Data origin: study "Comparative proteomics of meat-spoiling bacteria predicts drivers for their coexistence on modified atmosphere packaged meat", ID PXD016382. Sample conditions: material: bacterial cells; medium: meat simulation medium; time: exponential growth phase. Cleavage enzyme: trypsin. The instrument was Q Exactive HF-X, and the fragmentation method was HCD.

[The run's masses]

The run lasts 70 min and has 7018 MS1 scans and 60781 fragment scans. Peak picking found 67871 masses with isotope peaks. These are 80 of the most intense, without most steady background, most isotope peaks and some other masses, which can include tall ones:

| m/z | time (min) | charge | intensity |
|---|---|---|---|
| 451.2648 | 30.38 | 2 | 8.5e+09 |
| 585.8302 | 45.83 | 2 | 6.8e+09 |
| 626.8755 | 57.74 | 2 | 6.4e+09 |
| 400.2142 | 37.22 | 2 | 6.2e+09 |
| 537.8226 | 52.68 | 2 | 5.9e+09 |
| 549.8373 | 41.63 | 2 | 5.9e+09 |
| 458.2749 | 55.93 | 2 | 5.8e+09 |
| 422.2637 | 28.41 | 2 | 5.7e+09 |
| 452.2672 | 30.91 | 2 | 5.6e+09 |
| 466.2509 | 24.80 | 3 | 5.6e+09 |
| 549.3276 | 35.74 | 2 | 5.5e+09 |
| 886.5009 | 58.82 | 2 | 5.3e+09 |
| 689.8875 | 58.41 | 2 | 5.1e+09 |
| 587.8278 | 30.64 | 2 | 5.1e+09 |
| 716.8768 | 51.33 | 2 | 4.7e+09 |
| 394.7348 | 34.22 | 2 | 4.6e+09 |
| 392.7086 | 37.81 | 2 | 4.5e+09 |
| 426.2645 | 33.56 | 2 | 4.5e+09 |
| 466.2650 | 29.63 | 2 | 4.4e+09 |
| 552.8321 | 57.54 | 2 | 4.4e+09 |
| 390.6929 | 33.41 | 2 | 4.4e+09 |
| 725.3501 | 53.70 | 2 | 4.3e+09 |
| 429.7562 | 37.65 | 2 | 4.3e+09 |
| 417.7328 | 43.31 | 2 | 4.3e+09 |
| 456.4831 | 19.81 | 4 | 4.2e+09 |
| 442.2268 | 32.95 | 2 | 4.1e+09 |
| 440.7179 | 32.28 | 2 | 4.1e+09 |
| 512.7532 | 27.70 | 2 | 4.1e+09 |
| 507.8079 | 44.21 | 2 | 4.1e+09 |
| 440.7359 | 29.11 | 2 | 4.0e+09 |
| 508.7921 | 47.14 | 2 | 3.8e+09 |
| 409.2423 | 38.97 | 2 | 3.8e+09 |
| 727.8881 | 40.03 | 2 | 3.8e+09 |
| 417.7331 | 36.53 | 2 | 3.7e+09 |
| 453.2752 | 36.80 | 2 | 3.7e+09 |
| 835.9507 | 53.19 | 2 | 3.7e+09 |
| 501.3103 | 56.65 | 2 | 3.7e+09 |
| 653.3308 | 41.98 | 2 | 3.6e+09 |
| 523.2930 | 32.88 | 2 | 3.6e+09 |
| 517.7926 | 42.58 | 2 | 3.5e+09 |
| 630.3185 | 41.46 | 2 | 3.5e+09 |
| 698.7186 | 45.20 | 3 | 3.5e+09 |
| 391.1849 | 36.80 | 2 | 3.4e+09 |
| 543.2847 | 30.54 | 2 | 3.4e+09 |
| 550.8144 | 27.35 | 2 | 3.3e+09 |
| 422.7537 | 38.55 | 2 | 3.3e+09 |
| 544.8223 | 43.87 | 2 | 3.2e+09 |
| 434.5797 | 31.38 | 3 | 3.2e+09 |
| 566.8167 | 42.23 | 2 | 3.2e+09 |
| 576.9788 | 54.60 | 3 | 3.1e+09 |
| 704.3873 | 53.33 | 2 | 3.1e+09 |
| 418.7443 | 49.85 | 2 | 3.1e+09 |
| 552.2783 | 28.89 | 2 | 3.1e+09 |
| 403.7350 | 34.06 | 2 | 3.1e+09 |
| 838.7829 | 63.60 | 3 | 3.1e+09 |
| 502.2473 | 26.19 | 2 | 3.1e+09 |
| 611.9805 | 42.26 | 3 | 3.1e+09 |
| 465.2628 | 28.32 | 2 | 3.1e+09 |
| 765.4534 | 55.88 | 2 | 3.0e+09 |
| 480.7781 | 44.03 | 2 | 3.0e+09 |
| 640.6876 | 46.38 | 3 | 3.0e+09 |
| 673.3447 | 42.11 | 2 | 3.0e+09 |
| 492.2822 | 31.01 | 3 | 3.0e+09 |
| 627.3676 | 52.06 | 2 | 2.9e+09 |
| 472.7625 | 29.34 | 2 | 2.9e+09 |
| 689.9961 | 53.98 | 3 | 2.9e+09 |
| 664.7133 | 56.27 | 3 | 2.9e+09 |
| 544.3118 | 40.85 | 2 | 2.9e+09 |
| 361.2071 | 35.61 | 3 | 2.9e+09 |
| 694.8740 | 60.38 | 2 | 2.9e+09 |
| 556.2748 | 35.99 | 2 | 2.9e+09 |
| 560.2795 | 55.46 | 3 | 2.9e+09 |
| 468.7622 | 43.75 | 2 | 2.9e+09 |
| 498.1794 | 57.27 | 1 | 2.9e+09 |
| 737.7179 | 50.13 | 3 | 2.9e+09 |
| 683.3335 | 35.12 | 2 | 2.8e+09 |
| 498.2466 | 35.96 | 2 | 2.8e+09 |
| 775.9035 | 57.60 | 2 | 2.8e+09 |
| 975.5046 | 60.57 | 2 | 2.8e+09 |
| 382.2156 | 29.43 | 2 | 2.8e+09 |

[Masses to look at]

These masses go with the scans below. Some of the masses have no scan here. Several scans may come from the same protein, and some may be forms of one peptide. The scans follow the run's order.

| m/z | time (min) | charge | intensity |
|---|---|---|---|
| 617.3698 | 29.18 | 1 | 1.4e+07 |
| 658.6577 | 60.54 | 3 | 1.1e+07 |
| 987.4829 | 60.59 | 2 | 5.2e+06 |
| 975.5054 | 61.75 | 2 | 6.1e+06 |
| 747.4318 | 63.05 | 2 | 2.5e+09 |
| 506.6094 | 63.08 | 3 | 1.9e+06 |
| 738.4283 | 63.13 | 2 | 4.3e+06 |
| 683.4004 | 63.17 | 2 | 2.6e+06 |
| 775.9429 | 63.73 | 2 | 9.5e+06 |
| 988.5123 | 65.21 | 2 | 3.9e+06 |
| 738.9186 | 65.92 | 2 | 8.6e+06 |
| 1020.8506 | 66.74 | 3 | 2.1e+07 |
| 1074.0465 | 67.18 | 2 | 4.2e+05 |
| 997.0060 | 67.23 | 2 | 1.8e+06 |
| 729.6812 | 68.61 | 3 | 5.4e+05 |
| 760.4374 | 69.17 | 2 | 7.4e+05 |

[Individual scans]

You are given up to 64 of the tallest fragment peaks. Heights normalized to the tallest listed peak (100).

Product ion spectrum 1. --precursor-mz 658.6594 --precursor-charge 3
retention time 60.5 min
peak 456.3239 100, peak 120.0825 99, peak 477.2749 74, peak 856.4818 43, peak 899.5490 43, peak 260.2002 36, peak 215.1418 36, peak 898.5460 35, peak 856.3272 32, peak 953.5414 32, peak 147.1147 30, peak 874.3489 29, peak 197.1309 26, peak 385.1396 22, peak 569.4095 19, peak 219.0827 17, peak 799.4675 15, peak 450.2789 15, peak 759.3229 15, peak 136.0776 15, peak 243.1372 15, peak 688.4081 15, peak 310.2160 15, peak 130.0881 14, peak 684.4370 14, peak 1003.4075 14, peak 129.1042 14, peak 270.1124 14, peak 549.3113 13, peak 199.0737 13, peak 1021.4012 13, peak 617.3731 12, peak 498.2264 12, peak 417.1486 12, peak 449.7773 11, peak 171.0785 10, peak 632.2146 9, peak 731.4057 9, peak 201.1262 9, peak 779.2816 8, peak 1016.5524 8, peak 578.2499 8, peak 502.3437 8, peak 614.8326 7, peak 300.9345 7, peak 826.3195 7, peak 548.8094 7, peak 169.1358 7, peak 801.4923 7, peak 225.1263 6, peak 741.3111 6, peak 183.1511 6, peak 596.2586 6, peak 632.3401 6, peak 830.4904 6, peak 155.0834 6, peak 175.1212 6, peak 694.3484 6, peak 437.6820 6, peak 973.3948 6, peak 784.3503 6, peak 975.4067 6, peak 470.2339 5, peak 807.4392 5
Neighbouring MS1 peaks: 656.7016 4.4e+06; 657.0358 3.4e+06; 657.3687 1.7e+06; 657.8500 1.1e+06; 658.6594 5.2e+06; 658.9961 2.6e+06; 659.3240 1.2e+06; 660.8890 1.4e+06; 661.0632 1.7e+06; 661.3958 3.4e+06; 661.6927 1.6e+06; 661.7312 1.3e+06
Top candidate: ELLSEYDFPGDDIPVLK plus an aluminium ion in place of three protons (+23.958 Da), site not determined (0.90)
Peak assignments: 120.0825: F immonium | 129.1042: y1-H2O | 130.0881: y1-NH3 | 136.0776: Y immonium | 147.1147: y1 | 155.0834: int. PG | 169.1358: int. PV-CO | 197.1309: int. PV | 201.1262: int. LS | 215.1418: a2 | 225.1263: b2-H2O | 243.1372: b2 | 260.2002: y2 | 270.1124: int. PGD | 310.2160: int. IPV | 385.1396: int. PGDD | 456.3239: y4 | 477.2749: y9 2+ | 498.2264: int. PGDDI | 569.4095: y5 | 578.2499: b5-H2O | 596.2586: b5 | 684.4370: y6 | 741.3111: b6-H2O | 759.3229: b6 | 799.4675: y7 | 856.4818: y8 | 874.3489: b7 | 953.5414: y9 | 1003.4075: b8-H2O

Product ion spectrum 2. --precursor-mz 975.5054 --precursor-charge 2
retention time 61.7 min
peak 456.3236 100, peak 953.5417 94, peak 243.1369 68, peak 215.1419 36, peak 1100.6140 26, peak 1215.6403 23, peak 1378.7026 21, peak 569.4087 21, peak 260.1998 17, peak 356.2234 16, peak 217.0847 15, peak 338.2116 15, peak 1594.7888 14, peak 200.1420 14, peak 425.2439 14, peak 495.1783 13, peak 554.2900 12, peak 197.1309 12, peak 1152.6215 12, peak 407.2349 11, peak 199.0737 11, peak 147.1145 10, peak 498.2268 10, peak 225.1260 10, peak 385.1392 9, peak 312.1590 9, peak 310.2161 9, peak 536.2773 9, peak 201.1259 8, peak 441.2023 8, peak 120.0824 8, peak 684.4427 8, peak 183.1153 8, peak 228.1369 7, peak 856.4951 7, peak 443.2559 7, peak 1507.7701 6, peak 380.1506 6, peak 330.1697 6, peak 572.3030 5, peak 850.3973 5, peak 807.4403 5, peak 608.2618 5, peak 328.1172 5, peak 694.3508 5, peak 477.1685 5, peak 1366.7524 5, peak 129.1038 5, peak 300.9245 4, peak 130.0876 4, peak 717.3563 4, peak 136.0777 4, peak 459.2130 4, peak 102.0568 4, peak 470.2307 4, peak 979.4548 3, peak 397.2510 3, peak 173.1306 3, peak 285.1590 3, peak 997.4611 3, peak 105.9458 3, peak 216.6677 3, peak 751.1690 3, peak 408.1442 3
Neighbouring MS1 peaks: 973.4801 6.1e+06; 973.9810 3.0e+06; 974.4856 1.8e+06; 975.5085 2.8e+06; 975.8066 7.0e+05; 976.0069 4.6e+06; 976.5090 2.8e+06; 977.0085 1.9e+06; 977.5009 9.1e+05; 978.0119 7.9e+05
Against scan 1, this peptide measures about 23.96 Da lighter. Recurring here: that scan's b2, y1, y2, y4, y5, y6, y8 and y9. Moved by the same mass: that scan's b5 to 572.3030, b7 to 850.3973.
Top candidate: ELLSEYDFPGDDIPVLK (0.99)
Peak assignments: 102.0568: a1 | 120.0824: F immonium | 129.1038: y1-H2O | 130.0876: y1-NH3 | 136.0777: Y immonium | 147.1145: y1 | 173.1306: int. LS-CO | 183.1153: int. LS-H2O | 197.1309: int. PV | 199.0737: int. SE-H2O | 201.1259: int. LS | 215.1419: a2 | 217.0847: int. SE | 225.1260: b2-H2O | 243.1369: b2 | 260.1998: y2 | 310.2161: int. IPV | 312.1590: int. LSE-H2O | 330.1697: int. LSE | 338.2116: b3-H2O | 356.2234: b3 | 380.1506: int. SEY | 385.1392: int. PGDD | 408.1442: int. EYD | 425.2439: b4-H2O | 441.2023: int. DDIP | 443.2559: b4 | 456.3236: y4 | 495.1783: int. SEYD | 498.2268: int. PGDDI | 554.2900: b5-H2O | 569.4087: y5 | 572.3030: b5 | 684.4427: y6 | 717.3563: b6-H2O | 850.3973: b7 | 856.4951: y8 | 953.5417: y9 | 979.4548: b8-H2O | 997.4611: b8 | 1100.6140: y10 | 1215.6403: y11 | 1378.7026: y12 | 1594.7888: y14

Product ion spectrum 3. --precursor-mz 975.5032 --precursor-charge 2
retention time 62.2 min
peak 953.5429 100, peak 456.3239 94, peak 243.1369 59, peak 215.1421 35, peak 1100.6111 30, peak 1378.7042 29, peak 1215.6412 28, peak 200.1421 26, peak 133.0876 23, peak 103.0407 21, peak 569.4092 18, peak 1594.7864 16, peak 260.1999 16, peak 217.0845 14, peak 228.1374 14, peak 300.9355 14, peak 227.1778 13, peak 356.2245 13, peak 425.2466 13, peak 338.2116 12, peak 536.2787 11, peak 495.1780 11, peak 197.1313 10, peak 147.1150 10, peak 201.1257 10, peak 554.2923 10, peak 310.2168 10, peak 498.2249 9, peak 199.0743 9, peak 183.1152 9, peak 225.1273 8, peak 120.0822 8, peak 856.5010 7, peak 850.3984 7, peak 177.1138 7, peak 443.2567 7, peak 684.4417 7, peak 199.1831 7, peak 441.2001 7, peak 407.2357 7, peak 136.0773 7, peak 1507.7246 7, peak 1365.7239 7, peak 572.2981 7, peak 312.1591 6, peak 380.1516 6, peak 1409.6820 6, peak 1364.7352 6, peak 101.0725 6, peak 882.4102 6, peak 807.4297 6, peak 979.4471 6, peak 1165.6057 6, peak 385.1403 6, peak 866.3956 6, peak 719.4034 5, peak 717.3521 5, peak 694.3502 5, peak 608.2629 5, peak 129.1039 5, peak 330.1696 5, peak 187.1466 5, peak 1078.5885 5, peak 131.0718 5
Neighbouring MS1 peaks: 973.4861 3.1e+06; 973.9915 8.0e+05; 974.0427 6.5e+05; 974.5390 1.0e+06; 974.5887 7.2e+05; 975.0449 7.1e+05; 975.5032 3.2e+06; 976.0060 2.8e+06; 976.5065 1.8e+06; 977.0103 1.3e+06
Same precursor as scan 2 and at about the same time. Shared peaks include scan 2's y4, y5, y6, y9, y10, y11, y12 and y14.
Top candidate: ELLSEYDFPGDDIPVLK (0.99)
Peak assignments: 120.0822: F immonium | 129.1039: y1-H2O | 136.0773: Y immonium | 147.1150: y1 | 183.1152: int. LS-H2O | 197.1313: int. PV | 199.0743: int. SE-H2O | 199.1831: int. LL-CO | 201.1257: int. LS | 215.1421: a2 | 217.0845: int. SE | 225.1273: b2-H2O | 227.1778: int. LL | 243.1369: b2 | 260.1999: y2 | 310.2168: int. IPV | 312.1591: int. LSE-H2O | 330.1696: int. LSE | 338.2116: b3-H2O | 356.2245: b3 | 380.1516: int. SEY | 385.1403: int. PGDD | 425.2466: b4-H2O | 441.2001: int. DDIP | 443.2567: b4 | 456.3239: y4 | 495.1780: int. SEYD | 498.2249: int. PGDDI | 554.2923: b5-H2O | 569.4092: y5 | 572.2981: b5 | 684.4417: y6 | 717.3521: b6-H2O | 850.3984: b7 | 953.5429: y9 | 979.4471: b8-H2O | 1100.6111: y10 | 1215.6412: y11 | 1378.7042: y12 | 1594.7864: y14

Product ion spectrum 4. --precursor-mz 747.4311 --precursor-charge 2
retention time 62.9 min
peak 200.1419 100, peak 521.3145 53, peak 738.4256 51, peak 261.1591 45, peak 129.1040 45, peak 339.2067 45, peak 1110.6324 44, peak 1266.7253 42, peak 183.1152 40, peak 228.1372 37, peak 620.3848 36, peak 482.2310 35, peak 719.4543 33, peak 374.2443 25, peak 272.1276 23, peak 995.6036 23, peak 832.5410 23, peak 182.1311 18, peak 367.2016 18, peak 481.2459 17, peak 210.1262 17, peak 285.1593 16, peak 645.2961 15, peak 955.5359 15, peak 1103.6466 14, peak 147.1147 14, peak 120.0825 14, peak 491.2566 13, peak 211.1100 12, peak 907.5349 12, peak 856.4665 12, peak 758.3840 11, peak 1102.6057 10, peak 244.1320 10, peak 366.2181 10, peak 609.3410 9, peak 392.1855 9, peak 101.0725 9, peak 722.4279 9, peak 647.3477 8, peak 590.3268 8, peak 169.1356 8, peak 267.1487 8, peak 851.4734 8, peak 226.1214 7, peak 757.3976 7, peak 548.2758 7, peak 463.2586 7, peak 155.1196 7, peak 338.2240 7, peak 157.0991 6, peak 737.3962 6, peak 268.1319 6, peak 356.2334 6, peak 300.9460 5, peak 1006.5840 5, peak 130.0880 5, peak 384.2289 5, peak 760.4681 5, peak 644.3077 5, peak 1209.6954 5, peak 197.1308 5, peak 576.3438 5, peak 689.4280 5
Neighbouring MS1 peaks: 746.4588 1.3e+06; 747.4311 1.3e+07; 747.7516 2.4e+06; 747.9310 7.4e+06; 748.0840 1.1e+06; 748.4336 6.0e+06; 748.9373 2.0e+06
Top candidate: QVGVDYLVVFLNK (0.99)
Peak assignments: 101.0725: a1 | 120.0825: F immonium | 129.1040: y1-H2O | 130.0880: y1-NH3 | 147.1147: y1 | 157.0991: int. VG | 200.1419: a2 | 210.1262: b2-H2O | 211.1100: b2-NH3 | 228.1372: b2 | 244.1320: y2-NH3 | 261.1591: y2 | 267.1487: b3-H2O | 268.1319: b3-NH3 | 272.1276: int. GVD | 285.1593: b3 | 356.2334: y3-H2O | 366.2181: b4-H2O | 367.2016: b4-NH3 | 374.2443: y3 | 384.2289: b4 | 392.1855: int. DYL | 481.2459: b5-H2O | 482.2310: b5-NH3 | 491.2566: int. VDYL | 521.3145: y4 | 620.3848: y5 | 644.3077: b6-H2O | 645.2961: b6-NH3 | 719.4543: y6 | 738.4256: parent-H2O 2+ | 757.3976: b7-H2O | 758.3840: b7-NH3 | 832.5410: y7 | 856.4665: b8-H2O | 955.5359: b9-H2O | 995.6036: y8 | 1102.6057: b10-H2O | 1110.6324: y9 | 1209.6954: y10 | 1266.7253: y11
Probable second peptide in the scan: HGTISLIEEGTPVFALLTQSK, 3+, precursor 747.75. Ions: 463.2586: y4 | 576.3438: y5 | 609.3410: b6 | 689.4280: y6 | 722.4279: b7 | 760.4681: y7 | 851.4734: b8 | 907.5349: y8

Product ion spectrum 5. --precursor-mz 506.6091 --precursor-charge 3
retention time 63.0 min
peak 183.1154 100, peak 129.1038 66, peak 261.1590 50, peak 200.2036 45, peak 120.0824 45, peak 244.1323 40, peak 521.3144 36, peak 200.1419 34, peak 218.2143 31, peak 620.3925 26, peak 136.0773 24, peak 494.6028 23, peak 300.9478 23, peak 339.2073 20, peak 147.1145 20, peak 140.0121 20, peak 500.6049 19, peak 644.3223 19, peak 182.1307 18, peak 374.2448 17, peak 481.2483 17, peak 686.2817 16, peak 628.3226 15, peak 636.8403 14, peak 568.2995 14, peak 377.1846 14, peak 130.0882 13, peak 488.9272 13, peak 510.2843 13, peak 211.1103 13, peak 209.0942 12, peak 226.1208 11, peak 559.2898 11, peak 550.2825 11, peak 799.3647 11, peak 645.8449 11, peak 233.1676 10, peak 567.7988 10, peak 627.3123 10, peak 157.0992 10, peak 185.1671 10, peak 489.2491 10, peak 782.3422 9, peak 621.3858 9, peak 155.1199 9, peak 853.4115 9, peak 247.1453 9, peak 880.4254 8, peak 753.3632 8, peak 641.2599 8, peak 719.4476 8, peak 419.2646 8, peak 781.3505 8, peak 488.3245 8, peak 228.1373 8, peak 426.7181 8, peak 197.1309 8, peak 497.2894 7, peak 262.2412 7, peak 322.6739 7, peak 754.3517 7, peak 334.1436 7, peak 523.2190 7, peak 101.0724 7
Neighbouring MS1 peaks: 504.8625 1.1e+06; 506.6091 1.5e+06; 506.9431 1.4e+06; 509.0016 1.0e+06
Compared with scan 4, the neutral mass is about 23.96 Da heavier. Shared peaks include that scan's b2, y1, y2, y3, y4 and y6.
Top candidate: QVGVDYLVVFLNK and an aluminium ion in place of three protons (+23.958 Da), position not fixed by the fragments (0.90)
Peak assignments: 101.0724: a1 | 120.0824: F immonium | 129.1038: y1-H2O | 130.0882: y1-NH3 | 136.0773: Y immonium | 147.1145: y1 | 200.1419: a2 | 211.1103: b2-NH3 | 228.1373: b2 | 244.1323: y2-NH3 | 261.1590: y2 | 374.2448: y3 | 500.6049: parent-H2O 3+ | 521.3144: y4 | 523.2190: b5 | 559.2898: y9-NH3 2+ | 567.7988: y9 2+ | 568.2995: y9 2+ iso1 | 636.8403: y11-H2O 2+ | 645.8449: y11 2+ | 686.2817: b6 | 719.4476: y6 | 781.3505: b7-H2O | 782.3422: b7-NH3 | 799.3647: b7 | 880.4254: b8-H2O

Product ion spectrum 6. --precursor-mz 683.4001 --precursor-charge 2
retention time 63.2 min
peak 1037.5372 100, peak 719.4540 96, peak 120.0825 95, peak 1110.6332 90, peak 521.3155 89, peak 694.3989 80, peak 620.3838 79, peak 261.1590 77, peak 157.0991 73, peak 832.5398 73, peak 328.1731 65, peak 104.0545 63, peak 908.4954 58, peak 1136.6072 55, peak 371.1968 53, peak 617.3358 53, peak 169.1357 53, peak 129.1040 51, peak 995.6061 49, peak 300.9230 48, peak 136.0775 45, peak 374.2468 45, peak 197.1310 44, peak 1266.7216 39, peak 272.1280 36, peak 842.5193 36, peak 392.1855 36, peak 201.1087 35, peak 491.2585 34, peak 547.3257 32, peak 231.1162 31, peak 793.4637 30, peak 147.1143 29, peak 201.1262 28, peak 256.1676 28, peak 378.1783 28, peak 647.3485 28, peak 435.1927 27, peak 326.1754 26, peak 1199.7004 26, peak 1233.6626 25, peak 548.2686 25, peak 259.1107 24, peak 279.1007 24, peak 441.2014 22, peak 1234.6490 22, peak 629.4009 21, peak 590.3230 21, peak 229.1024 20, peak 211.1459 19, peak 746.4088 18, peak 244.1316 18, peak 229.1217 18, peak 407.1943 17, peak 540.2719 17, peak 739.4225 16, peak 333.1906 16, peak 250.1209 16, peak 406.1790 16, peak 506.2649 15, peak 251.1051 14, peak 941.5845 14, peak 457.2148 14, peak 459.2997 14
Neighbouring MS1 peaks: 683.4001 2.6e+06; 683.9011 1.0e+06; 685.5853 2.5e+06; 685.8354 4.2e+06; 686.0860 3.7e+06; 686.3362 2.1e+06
Against scan 4, the neutral mass is about 128.06 Da lighter. Recurring here: that scan's y3, y4, y5, y6, y7, y8, y9 and y11. Moved by the same mass: scan 4's b3 to 157.0991 (b2 here), b4 to 256.1676 (b3 here).
Top candidate: VGVDYLVVFLNK (0.99)
Peak assignments: 120.0825: F immonium | 129.1040: a2 | 136.0775: Y immonium | 147.1143: y1 | 157.0991: b2 | 244.1316: y2-NH3 | 251.1051: int. DY-CO | 256.1676: b3 | 261.1590: y2 | 272.1280: int. GVD | 279.1007: int. DY | 371.1968: b4 | 374.2468: y3 | 392.1855: int. DYL | 435.1927: int. GVDY | 459.2997: int. LVVF | 491.2585: int. VDYL | 521.3155: y4 | 620.3838: y5 | 647.3485: b6 | 719.4540: y6 | 832.5398: y7 | 995.6061: y8 | 1110.6332: y9 | 1266.7216: y11

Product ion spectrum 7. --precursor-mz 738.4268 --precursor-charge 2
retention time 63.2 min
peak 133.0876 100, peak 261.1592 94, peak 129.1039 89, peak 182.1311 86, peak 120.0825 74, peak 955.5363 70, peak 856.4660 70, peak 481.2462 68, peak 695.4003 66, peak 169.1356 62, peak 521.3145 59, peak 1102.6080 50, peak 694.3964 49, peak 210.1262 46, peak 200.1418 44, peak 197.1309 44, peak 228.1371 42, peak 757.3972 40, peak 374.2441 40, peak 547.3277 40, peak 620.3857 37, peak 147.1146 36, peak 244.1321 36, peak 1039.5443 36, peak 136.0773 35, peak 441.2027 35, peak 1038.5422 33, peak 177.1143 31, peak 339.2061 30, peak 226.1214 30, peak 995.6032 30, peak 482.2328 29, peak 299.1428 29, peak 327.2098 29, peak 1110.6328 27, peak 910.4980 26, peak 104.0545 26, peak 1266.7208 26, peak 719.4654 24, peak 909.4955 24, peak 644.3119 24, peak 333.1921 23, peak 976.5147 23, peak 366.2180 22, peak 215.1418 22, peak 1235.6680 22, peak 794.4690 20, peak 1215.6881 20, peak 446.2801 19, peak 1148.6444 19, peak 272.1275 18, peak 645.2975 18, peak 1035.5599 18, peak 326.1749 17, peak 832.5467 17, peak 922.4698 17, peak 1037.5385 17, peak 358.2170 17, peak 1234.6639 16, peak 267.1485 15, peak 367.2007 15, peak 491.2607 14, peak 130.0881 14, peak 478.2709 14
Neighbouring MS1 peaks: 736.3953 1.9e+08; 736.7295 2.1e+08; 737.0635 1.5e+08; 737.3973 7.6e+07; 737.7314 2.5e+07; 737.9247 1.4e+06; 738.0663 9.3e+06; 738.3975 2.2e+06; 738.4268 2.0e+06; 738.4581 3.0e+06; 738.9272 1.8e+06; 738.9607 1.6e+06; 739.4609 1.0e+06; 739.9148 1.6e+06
Relative to scan 4, the neutral mass is about 18.01 Da lighter. The peaks in common include that scan's b2, y1, y2, y3, y4, y5, y7 and y8.
Top candidate: QVGVD[Dehydrated]YLVVFLNK (0.65)
Peak assignments: 120.0825: F immonium | 129.1039: y1-H2O | 130.0881: y1-NH3 | 136.0773: Y immonium | 147.1146: y1 | 200.1418: a2 | 210.1262: b2-H2O | 228.1371: b2 | 244.1321: y2-NH3 | 261.1592: y2 | 267.1485: b3-H2O | 366.2180: b4-H2O | 367.2007: b4-NH3 | 374.2441: y3 | 481.2462: b5 | 521.3145: y4 | 620.3857: y5 | 644.3119: b6 | 757.3972: b7 | 832.5467: y7 | 856.4660: b8 | 955.5363: b9 | 995.6032: y8 | 1102.6080: b10 | 1215.6881: b11

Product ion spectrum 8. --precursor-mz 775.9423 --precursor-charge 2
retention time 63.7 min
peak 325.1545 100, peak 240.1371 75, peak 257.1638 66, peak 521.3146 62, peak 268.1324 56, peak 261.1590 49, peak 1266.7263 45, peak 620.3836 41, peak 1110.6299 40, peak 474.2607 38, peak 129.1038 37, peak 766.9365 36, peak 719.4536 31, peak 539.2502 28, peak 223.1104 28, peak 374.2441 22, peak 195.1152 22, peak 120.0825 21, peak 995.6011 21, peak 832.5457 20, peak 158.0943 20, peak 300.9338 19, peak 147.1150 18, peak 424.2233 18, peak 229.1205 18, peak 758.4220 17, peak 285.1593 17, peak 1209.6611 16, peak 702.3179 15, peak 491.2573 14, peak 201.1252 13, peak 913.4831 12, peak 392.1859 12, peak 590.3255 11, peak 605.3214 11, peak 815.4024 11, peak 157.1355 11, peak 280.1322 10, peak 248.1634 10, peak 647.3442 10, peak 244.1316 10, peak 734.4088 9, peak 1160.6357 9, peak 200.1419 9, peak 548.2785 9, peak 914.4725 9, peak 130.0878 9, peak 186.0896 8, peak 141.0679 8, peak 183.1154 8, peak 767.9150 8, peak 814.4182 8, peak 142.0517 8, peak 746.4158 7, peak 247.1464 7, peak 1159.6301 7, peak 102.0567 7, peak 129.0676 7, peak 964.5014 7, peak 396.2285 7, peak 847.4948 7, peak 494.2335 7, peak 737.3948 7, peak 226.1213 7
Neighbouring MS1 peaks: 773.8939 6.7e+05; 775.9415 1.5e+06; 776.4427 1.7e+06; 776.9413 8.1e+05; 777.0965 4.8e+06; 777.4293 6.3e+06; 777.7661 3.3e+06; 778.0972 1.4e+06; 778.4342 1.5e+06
Top candidate: no confident match

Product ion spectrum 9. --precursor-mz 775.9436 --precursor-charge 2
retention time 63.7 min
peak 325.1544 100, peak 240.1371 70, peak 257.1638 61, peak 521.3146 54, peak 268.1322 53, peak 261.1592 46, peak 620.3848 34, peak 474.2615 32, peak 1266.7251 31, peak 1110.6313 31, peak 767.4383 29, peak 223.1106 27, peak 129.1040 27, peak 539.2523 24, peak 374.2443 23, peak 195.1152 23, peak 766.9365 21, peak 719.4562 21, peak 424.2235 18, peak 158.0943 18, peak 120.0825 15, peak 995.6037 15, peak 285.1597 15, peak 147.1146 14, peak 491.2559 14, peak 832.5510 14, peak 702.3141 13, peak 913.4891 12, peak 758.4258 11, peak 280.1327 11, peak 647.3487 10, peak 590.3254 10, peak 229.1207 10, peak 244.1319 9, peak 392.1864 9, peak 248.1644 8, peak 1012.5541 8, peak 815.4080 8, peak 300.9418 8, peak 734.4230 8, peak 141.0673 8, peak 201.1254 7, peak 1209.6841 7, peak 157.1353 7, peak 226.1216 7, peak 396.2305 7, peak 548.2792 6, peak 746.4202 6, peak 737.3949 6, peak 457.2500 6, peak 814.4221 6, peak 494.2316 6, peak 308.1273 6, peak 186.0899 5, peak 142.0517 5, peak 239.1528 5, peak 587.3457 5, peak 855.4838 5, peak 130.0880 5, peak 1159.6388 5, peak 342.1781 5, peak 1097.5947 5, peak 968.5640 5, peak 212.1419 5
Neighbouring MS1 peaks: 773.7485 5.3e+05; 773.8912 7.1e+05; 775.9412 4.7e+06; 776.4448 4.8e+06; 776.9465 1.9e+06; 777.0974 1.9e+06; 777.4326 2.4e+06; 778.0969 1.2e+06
Top candidate: no peptide assigned

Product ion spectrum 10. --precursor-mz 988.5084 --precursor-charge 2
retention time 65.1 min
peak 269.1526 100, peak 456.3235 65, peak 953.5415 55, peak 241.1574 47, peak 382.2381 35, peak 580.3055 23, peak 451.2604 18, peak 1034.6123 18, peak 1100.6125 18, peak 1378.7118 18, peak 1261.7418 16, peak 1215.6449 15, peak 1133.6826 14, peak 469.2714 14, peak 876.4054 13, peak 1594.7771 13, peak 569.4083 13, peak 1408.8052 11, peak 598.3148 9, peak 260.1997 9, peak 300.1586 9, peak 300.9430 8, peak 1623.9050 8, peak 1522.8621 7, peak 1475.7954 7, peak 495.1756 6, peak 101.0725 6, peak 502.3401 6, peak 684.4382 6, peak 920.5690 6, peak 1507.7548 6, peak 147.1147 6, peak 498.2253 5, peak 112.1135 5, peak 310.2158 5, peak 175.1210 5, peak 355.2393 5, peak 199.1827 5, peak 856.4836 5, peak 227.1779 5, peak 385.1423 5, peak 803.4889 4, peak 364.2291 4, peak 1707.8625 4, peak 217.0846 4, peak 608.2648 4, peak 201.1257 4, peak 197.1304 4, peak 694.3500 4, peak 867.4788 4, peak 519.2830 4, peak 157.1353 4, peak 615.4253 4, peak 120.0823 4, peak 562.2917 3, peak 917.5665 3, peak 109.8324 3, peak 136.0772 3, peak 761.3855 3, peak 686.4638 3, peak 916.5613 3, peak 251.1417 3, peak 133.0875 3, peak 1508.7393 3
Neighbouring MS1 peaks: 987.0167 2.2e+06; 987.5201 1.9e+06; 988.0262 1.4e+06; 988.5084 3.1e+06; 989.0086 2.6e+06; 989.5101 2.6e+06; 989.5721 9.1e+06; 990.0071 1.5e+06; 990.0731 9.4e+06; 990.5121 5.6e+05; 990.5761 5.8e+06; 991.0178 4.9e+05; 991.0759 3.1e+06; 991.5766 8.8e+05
Compared with scan 2, the neutral mass is about 26.01 Da heavier. Shared peaks include scan 2's y5, y6, y8, y9, y10, y11, y12 and y14. Shifted by that mass: scan 2's b3 to 382.2381, b4 to 469.2714, b5 to 598.3148, b7 to 876.4054.
Top candidate: [Delta:H(2)C(2)]-ELLSEYDFPGDDIPVLK (0.90)
Peak assignments: 120.0823: F immonium | 136.0772: Y immonium | 147.1147: y1 | 197.1304: int. PV | 199.1827: int. LL-CO | 201.1257: int. LS | 217.0846: int. SE | 227.1779: int. LL | 241.1574: a2 | 251.1417: b2-H2O | 260.1997: y2 | 269.1526: b2 | 310.2158: int. IPV | 364.2291: b3-H2O | 382.2381: b3 | 385.1423: int. PGDD | 451.2604: b4-H2O | 456.3235: y4 | 469.2714: b4 | 495.1756: int. SEYD | 498.2253: int. PGDDI | 569.4083: y5 | 580.3055: b5-H2O | 598.3148: b5 | 684.4382: y6 | 761.3855: b6 | 856.4836: y8 | 876.4054: b7 | 953.5415: y9 | 1100.6125: y10 | 1215.6449: y11 | 1378.7118: y12 | 1507.7548: y13 | 1594.7771: y14 | 1707.8625: y15

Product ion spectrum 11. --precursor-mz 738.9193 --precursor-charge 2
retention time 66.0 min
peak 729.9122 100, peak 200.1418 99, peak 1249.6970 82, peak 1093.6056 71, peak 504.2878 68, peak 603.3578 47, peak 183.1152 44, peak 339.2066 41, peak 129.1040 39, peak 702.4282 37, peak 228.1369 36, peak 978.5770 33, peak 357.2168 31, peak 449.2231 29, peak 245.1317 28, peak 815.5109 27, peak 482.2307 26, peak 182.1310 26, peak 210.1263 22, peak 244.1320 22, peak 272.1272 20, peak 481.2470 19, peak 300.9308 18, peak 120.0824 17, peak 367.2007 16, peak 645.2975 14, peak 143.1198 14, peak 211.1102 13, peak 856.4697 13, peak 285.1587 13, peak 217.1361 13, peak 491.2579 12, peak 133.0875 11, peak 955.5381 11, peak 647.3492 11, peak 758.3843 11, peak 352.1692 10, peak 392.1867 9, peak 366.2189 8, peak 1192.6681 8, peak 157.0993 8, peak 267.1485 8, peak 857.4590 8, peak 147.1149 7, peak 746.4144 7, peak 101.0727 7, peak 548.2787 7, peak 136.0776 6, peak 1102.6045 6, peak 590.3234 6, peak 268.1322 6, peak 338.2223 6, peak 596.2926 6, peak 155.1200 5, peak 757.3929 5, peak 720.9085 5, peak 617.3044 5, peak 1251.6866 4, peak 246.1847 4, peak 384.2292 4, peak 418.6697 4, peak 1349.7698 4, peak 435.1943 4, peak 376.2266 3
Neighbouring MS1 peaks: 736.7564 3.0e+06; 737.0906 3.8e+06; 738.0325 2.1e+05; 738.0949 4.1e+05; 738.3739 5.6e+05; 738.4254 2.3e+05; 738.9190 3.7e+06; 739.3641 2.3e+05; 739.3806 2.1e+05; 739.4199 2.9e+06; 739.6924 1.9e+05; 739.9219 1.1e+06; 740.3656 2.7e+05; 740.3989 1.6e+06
Relative to scan 4, this peptide measures about 17.02 Da lighter. Shared peaks include that scan's b2, b3, b4 and y1. Moved by the same mass: that scan's y2 to 244.1320, y3 to 357.2168, y4 to 504.2878, y5 to 603.3578, y6 to 702.4282.
Top candidate: QVGVDYLVVFLN[Ammonia-loss]K (0.75)
Peak assignments: 101.0727: a1 | 120.0824: F immonium | 129.1040: y1-H2O | 136.0776: Y immonium | 147.1149: y1 | 157.0993: int. VG | 200.1418: a2 | 210.1263: b2-H2O | 211.1102: b2-NH3 | 228.1369: b2 | 244.1320: y2 | 267.1485: b3-H2O | 268.1322: b3-NH3 | 272.1272: int. GVD | 285.1587: b3 | 339.2066: y3-H2O | 357.2168: y3 | 366.2189: b4-H2O | 367.2007: b4-NH3 | 376.2266: int. YLV | 384.2292: b4 | 392.1867: int. DYL | 435.1943: int. GVDY | 481.2470: b5-H2O | 482.2307: b5-NH3 | 491.2579: int. VDYL | 504.2878: y4 | 603.3578: y5 | 645.2975: b6-NH3 | 702.4282: y6 | 729.9122: parent-H2O 2+ | 757.3929: b7-H2O | 758.3843: b7-NH3 | 815.5109: y7 | 856.4697: b8-H2O | 955.5381: b9-H2O | 978.5770: y8 | 1093.6056: y9 | 1102.6045: b10-H2O | 1192.6681: y10 | 1249.6970: y11

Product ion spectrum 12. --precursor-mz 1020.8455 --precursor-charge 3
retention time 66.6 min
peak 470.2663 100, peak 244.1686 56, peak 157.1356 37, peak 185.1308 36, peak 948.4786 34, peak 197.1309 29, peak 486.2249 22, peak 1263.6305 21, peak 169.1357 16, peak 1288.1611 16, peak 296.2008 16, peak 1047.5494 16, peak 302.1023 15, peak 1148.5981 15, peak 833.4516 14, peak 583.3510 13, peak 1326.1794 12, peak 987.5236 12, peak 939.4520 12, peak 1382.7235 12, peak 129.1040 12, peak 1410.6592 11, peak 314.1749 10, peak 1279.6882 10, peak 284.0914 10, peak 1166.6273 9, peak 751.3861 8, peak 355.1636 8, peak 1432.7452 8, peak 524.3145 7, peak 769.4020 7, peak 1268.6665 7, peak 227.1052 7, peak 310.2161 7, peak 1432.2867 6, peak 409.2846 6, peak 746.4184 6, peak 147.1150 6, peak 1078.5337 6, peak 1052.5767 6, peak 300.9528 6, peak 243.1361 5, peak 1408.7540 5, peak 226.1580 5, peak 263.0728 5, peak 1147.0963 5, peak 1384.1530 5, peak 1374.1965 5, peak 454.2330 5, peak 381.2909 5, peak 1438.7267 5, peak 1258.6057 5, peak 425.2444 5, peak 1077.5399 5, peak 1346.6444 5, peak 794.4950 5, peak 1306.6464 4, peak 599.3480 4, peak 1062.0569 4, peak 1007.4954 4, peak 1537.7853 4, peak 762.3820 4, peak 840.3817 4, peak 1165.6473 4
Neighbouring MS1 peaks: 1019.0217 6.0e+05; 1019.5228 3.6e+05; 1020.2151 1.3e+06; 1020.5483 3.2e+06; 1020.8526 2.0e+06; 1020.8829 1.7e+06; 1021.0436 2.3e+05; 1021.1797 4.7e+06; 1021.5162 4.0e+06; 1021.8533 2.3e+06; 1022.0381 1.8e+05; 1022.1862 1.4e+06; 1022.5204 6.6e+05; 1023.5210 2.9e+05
Top candidate: ALEGDPEQVKVIEELM[Oxidation]DTVDSYIPEPK (0.90)
Peak assignments: 129.1040: y1-H2O | 147.1150: y1 | 157.1356: a2 | 185.1308: b2 | 226.1580: y2-H2O | 227.1052: int. PE | 243.1361: int. LE | 244.1686: y2 | 263.0728: int. M[Oxidation]D | 284.0914: int. EGD-H2O | 302.1023: int. EGD | 314.1749: b3 | 355.1636: int. PEQ | 454.2330: int. PEQV | 470.2663: y4 | 486.2249: b5 | 583.3510: y5 | 746.4184: y6 | 762.3820: y13 2+ | 769.4020: b14 2+ | 833.4516: y7 | 840.3817: b8 | 939.4520: b9 | 948.4786: y8 | 1007.4954: b18 2+ | 1047.5494: y9 | 1148.5981: y10 | 1166.6273: b11 | 1263.6305: y11 | 1288.1611: y22 2+ | 1374.1965: y24 2+ | 1408.7540: b13 | 1410.6592: y12 | 1438.7267: y25 2+ | 1537.7853: b14
Probable second peptide in the scan: VPVIDGSVTELTATLEKEVTVDEVNAAMK, 3+, precursor 1020.22. Ions: 197.1309: b2 | 296.2008: b3 | 409.2846: b4 | 524.3145: b5 | 1077.5399: y10

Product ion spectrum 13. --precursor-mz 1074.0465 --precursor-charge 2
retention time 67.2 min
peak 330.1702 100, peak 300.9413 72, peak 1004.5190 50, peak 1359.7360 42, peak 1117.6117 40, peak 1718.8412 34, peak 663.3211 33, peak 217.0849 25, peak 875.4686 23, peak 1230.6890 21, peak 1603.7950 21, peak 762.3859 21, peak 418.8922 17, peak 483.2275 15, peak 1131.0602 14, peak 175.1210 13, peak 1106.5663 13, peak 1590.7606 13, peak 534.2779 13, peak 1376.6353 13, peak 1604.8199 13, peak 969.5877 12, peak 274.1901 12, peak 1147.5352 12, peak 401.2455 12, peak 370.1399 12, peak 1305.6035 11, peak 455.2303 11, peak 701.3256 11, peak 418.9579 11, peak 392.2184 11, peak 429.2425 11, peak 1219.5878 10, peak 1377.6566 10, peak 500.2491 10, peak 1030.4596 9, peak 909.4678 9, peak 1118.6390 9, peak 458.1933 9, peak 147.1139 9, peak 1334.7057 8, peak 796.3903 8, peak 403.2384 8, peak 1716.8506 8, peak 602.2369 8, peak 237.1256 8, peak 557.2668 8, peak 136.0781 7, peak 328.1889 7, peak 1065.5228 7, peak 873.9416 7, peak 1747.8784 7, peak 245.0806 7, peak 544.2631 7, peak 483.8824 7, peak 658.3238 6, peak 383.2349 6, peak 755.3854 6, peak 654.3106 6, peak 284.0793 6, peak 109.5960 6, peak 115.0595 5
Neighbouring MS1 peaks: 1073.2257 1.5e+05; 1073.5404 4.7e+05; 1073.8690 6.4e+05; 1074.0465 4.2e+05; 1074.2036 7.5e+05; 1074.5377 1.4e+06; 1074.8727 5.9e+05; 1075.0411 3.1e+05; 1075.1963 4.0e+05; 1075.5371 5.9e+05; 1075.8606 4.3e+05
Top candidate: TDLVDDEELIELVEMEVR (0.90)
Peak assignments: 175.1210: y1 | 217.0849: b2 | 245.0806: int. DE | 274.1901: y2 | 328.1889: int. DLV | 330.1702: b3 | 401.2455: a4 | 403.2384: y3 | 429.2425: b4 | 534.2779: y4 | 544.2631: b5 | 663.3211: y5 | 762.3859: y6 | 875.4686: y7 | 909.4678: y15 2+ | 1004.5190: y8 | 1030.4596: b9 | 1065.5228: parent-NH3 2+ | 1117.6117: y9 | 1230.6890: y10 | 1359.7360: y11 | 1603.7950: y13 | 1718.8412: y14

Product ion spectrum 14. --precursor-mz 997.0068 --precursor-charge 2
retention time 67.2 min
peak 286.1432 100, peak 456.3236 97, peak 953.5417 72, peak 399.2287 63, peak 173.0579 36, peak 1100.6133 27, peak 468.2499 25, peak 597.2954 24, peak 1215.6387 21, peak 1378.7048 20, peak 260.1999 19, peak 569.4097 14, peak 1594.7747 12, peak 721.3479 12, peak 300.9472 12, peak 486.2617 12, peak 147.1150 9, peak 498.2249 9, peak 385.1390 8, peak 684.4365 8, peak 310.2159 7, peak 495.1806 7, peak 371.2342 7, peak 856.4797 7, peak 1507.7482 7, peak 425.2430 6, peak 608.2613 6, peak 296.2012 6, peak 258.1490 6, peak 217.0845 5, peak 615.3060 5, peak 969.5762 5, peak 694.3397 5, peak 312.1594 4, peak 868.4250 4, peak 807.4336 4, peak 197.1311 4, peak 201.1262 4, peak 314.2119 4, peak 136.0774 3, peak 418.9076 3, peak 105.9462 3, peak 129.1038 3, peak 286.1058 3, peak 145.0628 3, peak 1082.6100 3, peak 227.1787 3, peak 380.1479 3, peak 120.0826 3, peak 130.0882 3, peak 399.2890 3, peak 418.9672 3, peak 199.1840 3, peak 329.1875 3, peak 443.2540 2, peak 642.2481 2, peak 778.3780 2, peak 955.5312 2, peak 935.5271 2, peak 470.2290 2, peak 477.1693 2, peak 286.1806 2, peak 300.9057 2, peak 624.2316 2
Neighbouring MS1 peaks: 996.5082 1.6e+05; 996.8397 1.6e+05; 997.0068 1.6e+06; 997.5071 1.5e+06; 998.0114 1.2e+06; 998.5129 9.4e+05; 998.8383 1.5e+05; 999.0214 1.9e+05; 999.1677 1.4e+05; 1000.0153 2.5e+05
Against scan 2, the neutral mass is about 43.00 Da heavier. The peaks in common include scan 2's y5, y6, y8, y9, y10, y11, y12 and y14. Moved by the same mass: that scan's b2 to 286.1432, b3 to 399.2287, b4 to 486.2617, b5 to 615.3060.
Top candidate: [Carbamyl]-ELLSEYDFPGDDIPVLK (0.90)
Peak assignments: 120.0826: F immonium | 129.1038: y1-H2O | 130.0882: y1-NH3 | 136.0774: Y immonium | 145.0628: a1 | 147.1150: y1 | 173.0579: b1 | 197.1311: int. PV | 199.1840: int. LL-CO | 201.1262: int. LS | 217.0845: int. SE | 227.1787: int. LL | 258.1490: a2 | 260.1999: y2 | 286.1432: b2 | 296.2012: int. LLS-H2O | 310.2159: int. IPV | 314.2119: int. LLS | 371.2342: a3 | 380.1479: int. SEY | 385.1390: int. PGDD | 399.2287: b3 | 425.2430: int. DIPV | 443.2540: int. LLSE | 456.3236: y4 | 468.2499: b4-H2O | 486.2617: b4 | 495.1806: int. SEYD | 498.2249: int. PGDDI | 569.4097: y5 | 597.2954: b5-H2O | 615.3060: b5 | 684.4365: y6 | 778.3780: b6 | 856.4797: y8 | 935.5271: y9-H2O | 953.5417: y9 | 1082.6100: y10-H2O | 1100.6133: y10 | 1215.6387: y11 | 1378.7048: y12 | 1507.7482: y13 | 1594.7747: y14

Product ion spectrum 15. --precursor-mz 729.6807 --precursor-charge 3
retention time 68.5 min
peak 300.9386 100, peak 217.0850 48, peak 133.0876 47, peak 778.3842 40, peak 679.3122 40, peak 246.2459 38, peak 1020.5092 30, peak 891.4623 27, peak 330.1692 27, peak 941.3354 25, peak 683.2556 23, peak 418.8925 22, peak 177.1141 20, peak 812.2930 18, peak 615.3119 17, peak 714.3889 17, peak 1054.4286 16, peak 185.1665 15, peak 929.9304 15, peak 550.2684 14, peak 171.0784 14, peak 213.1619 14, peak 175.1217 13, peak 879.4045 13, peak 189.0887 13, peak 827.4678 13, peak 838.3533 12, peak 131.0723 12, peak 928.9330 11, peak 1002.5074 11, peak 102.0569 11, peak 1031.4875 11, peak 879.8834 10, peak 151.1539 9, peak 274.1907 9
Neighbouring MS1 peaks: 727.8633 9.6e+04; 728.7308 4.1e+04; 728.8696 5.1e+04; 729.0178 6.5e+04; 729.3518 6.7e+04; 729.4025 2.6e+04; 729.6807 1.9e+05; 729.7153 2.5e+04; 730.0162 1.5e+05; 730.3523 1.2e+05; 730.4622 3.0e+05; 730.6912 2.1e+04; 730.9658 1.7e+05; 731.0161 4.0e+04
Against scan 13, the neutral mass is about 39.94 Da heavier. Shared peaks include that scan's b2, b3, y1 and y2.
Top candidate: TDLVDDEELIELVEM[Oxidation]EVR, carrying an aluminium ion in place of three protons (+23.958 Da) at an undetermined site (0.90)
Peak assignments: 102.0569: E immonium | 175.1217: y1 | 185.1665: int. LV-CO | 189.0887: a2 | 213.1619: int. LV | 217.0850: b2 | 274.1907: y2 | 330.1692: b3 | 550.2684: y4 | 615.3119: y5-CH4SO | 679.3122: y5 | 683.2556: b6 | 714.3889: y6-CH4SO | 778.3842: y6 | 812.2930: b7 | 827.4678: y7-CH4SO | 879.8834: y14 2+ | 891.4623: y7 | 941.3354: b8 | 1002.5074: y8-H2O | 1020.5092: y8 | 1054.4286: b9

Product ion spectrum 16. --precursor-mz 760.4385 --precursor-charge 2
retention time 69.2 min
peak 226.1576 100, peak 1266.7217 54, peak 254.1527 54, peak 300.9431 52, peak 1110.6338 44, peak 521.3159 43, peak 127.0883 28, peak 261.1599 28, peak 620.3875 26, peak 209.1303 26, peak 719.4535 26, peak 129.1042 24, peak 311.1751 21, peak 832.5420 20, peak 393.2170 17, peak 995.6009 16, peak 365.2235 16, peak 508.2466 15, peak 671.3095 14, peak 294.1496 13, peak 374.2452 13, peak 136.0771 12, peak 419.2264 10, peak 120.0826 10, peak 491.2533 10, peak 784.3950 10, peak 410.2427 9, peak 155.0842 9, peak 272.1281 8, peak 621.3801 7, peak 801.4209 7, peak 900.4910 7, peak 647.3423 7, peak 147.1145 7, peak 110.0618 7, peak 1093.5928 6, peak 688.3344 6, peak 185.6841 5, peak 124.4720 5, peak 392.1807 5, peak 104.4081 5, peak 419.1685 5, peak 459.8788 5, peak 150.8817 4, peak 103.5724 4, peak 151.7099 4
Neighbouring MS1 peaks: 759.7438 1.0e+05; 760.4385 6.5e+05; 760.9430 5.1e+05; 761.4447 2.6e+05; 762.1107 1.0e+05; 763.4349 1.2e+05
Relative to scan 4, this peptide measures about 26.01 Da heavier. The peaks in common include scan 4's y3, y4, y5, y6, y7, y8, y9 and y11. Shifted by that mass: that scan's b2 to 254.1527, b3 to 311.1751, b4 to 410.2427.
Top candidate: [Delta:H(2)C(2)]-QVGVDYLVVFLNK (0.70)
Peak assignments: 120.0826: F immonium | 127.0883: a1 | 129.1042: y1-H2O | 136.0771: Y immonium | 147.1145: y1 | 155.0842: b1 | 226.1576: a2 | 254.1527: b2 | 261.1599: y2 | 272.1281: int. GVD | 294.1496: b3-NH3 | 311.1751: b3 | 374.2452: y3 | 393.2170: b4-NH3 | 410.2427: b4 | 491.2533: int. VDYL | 508.2466: b5-NH3 | 521.3159: y4 | 620.3875: y5 | 671.3095: b6-NH3 | 688.3344: b6 | 719.4535: y6 | 784.3950: b7-NH3 | 801.4209: b7 | 832.5420: y7 | 900.4910: b8 | 995.6009: y8 | 1093.5928: y9-NH3 | 1110.6338: y9 | 1266.7217: y11

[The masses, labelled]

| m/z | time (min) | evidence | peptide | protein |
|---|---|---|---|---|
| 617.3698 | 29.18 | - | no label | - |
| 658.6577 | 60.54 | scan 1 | ELLSEYDFPGDDIPVLK with an aluminium ion in place of three protons (+23.958 Da); the site is not settled | tuf |
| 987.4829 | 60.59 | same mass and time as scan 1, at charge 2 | ELLSEYDFPGDDIPVLK and an aluminium ion in place of three protons (+23.958 Da), position not fixed by the fragments | tuf |
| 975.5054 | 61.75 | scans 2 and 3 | ELLSEYDFPGDDIPVLK | tuf |
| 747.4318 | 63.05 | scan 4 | QVGVDYLVVFLNK | tuf |
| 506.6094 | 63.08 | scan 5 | QVGVDYLVVFLNK and an aluminium ion in place of three protons (+23.958 Da), position not fixed by the fragments | tuf |
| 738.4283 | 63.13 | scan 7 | QVGVD[Dehydrated]YLVVFLNK (uncertain) | tuf, if the peptide is right |
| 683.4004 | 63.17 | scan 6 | VGVDYLVVFLNK | tuf |
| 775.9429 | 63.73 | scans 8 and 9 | no label | - |
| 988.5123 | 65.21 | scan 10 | [Delta:H(2)C(2)]-ELLSEYDFPGDDIPVLK | tuf |
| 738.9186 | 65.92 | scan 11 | QVGVDYLVVFLN[Ammonia-loss]K (uncertain) | tuf, if the peptide is right |
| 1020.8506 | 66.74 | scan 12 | ALEGDPEQVKVIEELM[Oxidation]DTVDSYIPEPK | tuf |
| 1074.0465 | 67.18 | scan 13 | TDLVDDEELIELVEMEVR | tuf |
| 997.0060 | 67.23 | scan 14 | [Carbamyl]-ELLSEYDFPGDDIPVLK | tuf |
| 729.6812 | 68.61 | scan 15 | TDLVDDEELIELVEM[Oxidation]EVR and an aluminium ion in place of three protons (+23.958 Da), position not fixed by the fragments | tuf |
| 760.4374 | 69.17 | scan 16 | [Delta:H(2)C(2)]-QVGVDYLVVFLNK (uncertain) | tuf, if the peptide is right |

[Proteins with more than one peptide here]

- Scans 1, 2, 3, 4, 5, 6, 10, 12, 13, 14 and 15: 5 peptides of Elongation factor Tu (tuf, A0AB35FZS1). These scans cover residues 125-172 and 178-204 of its 395 residues. Scans 7, 11 and 16 may belong here too.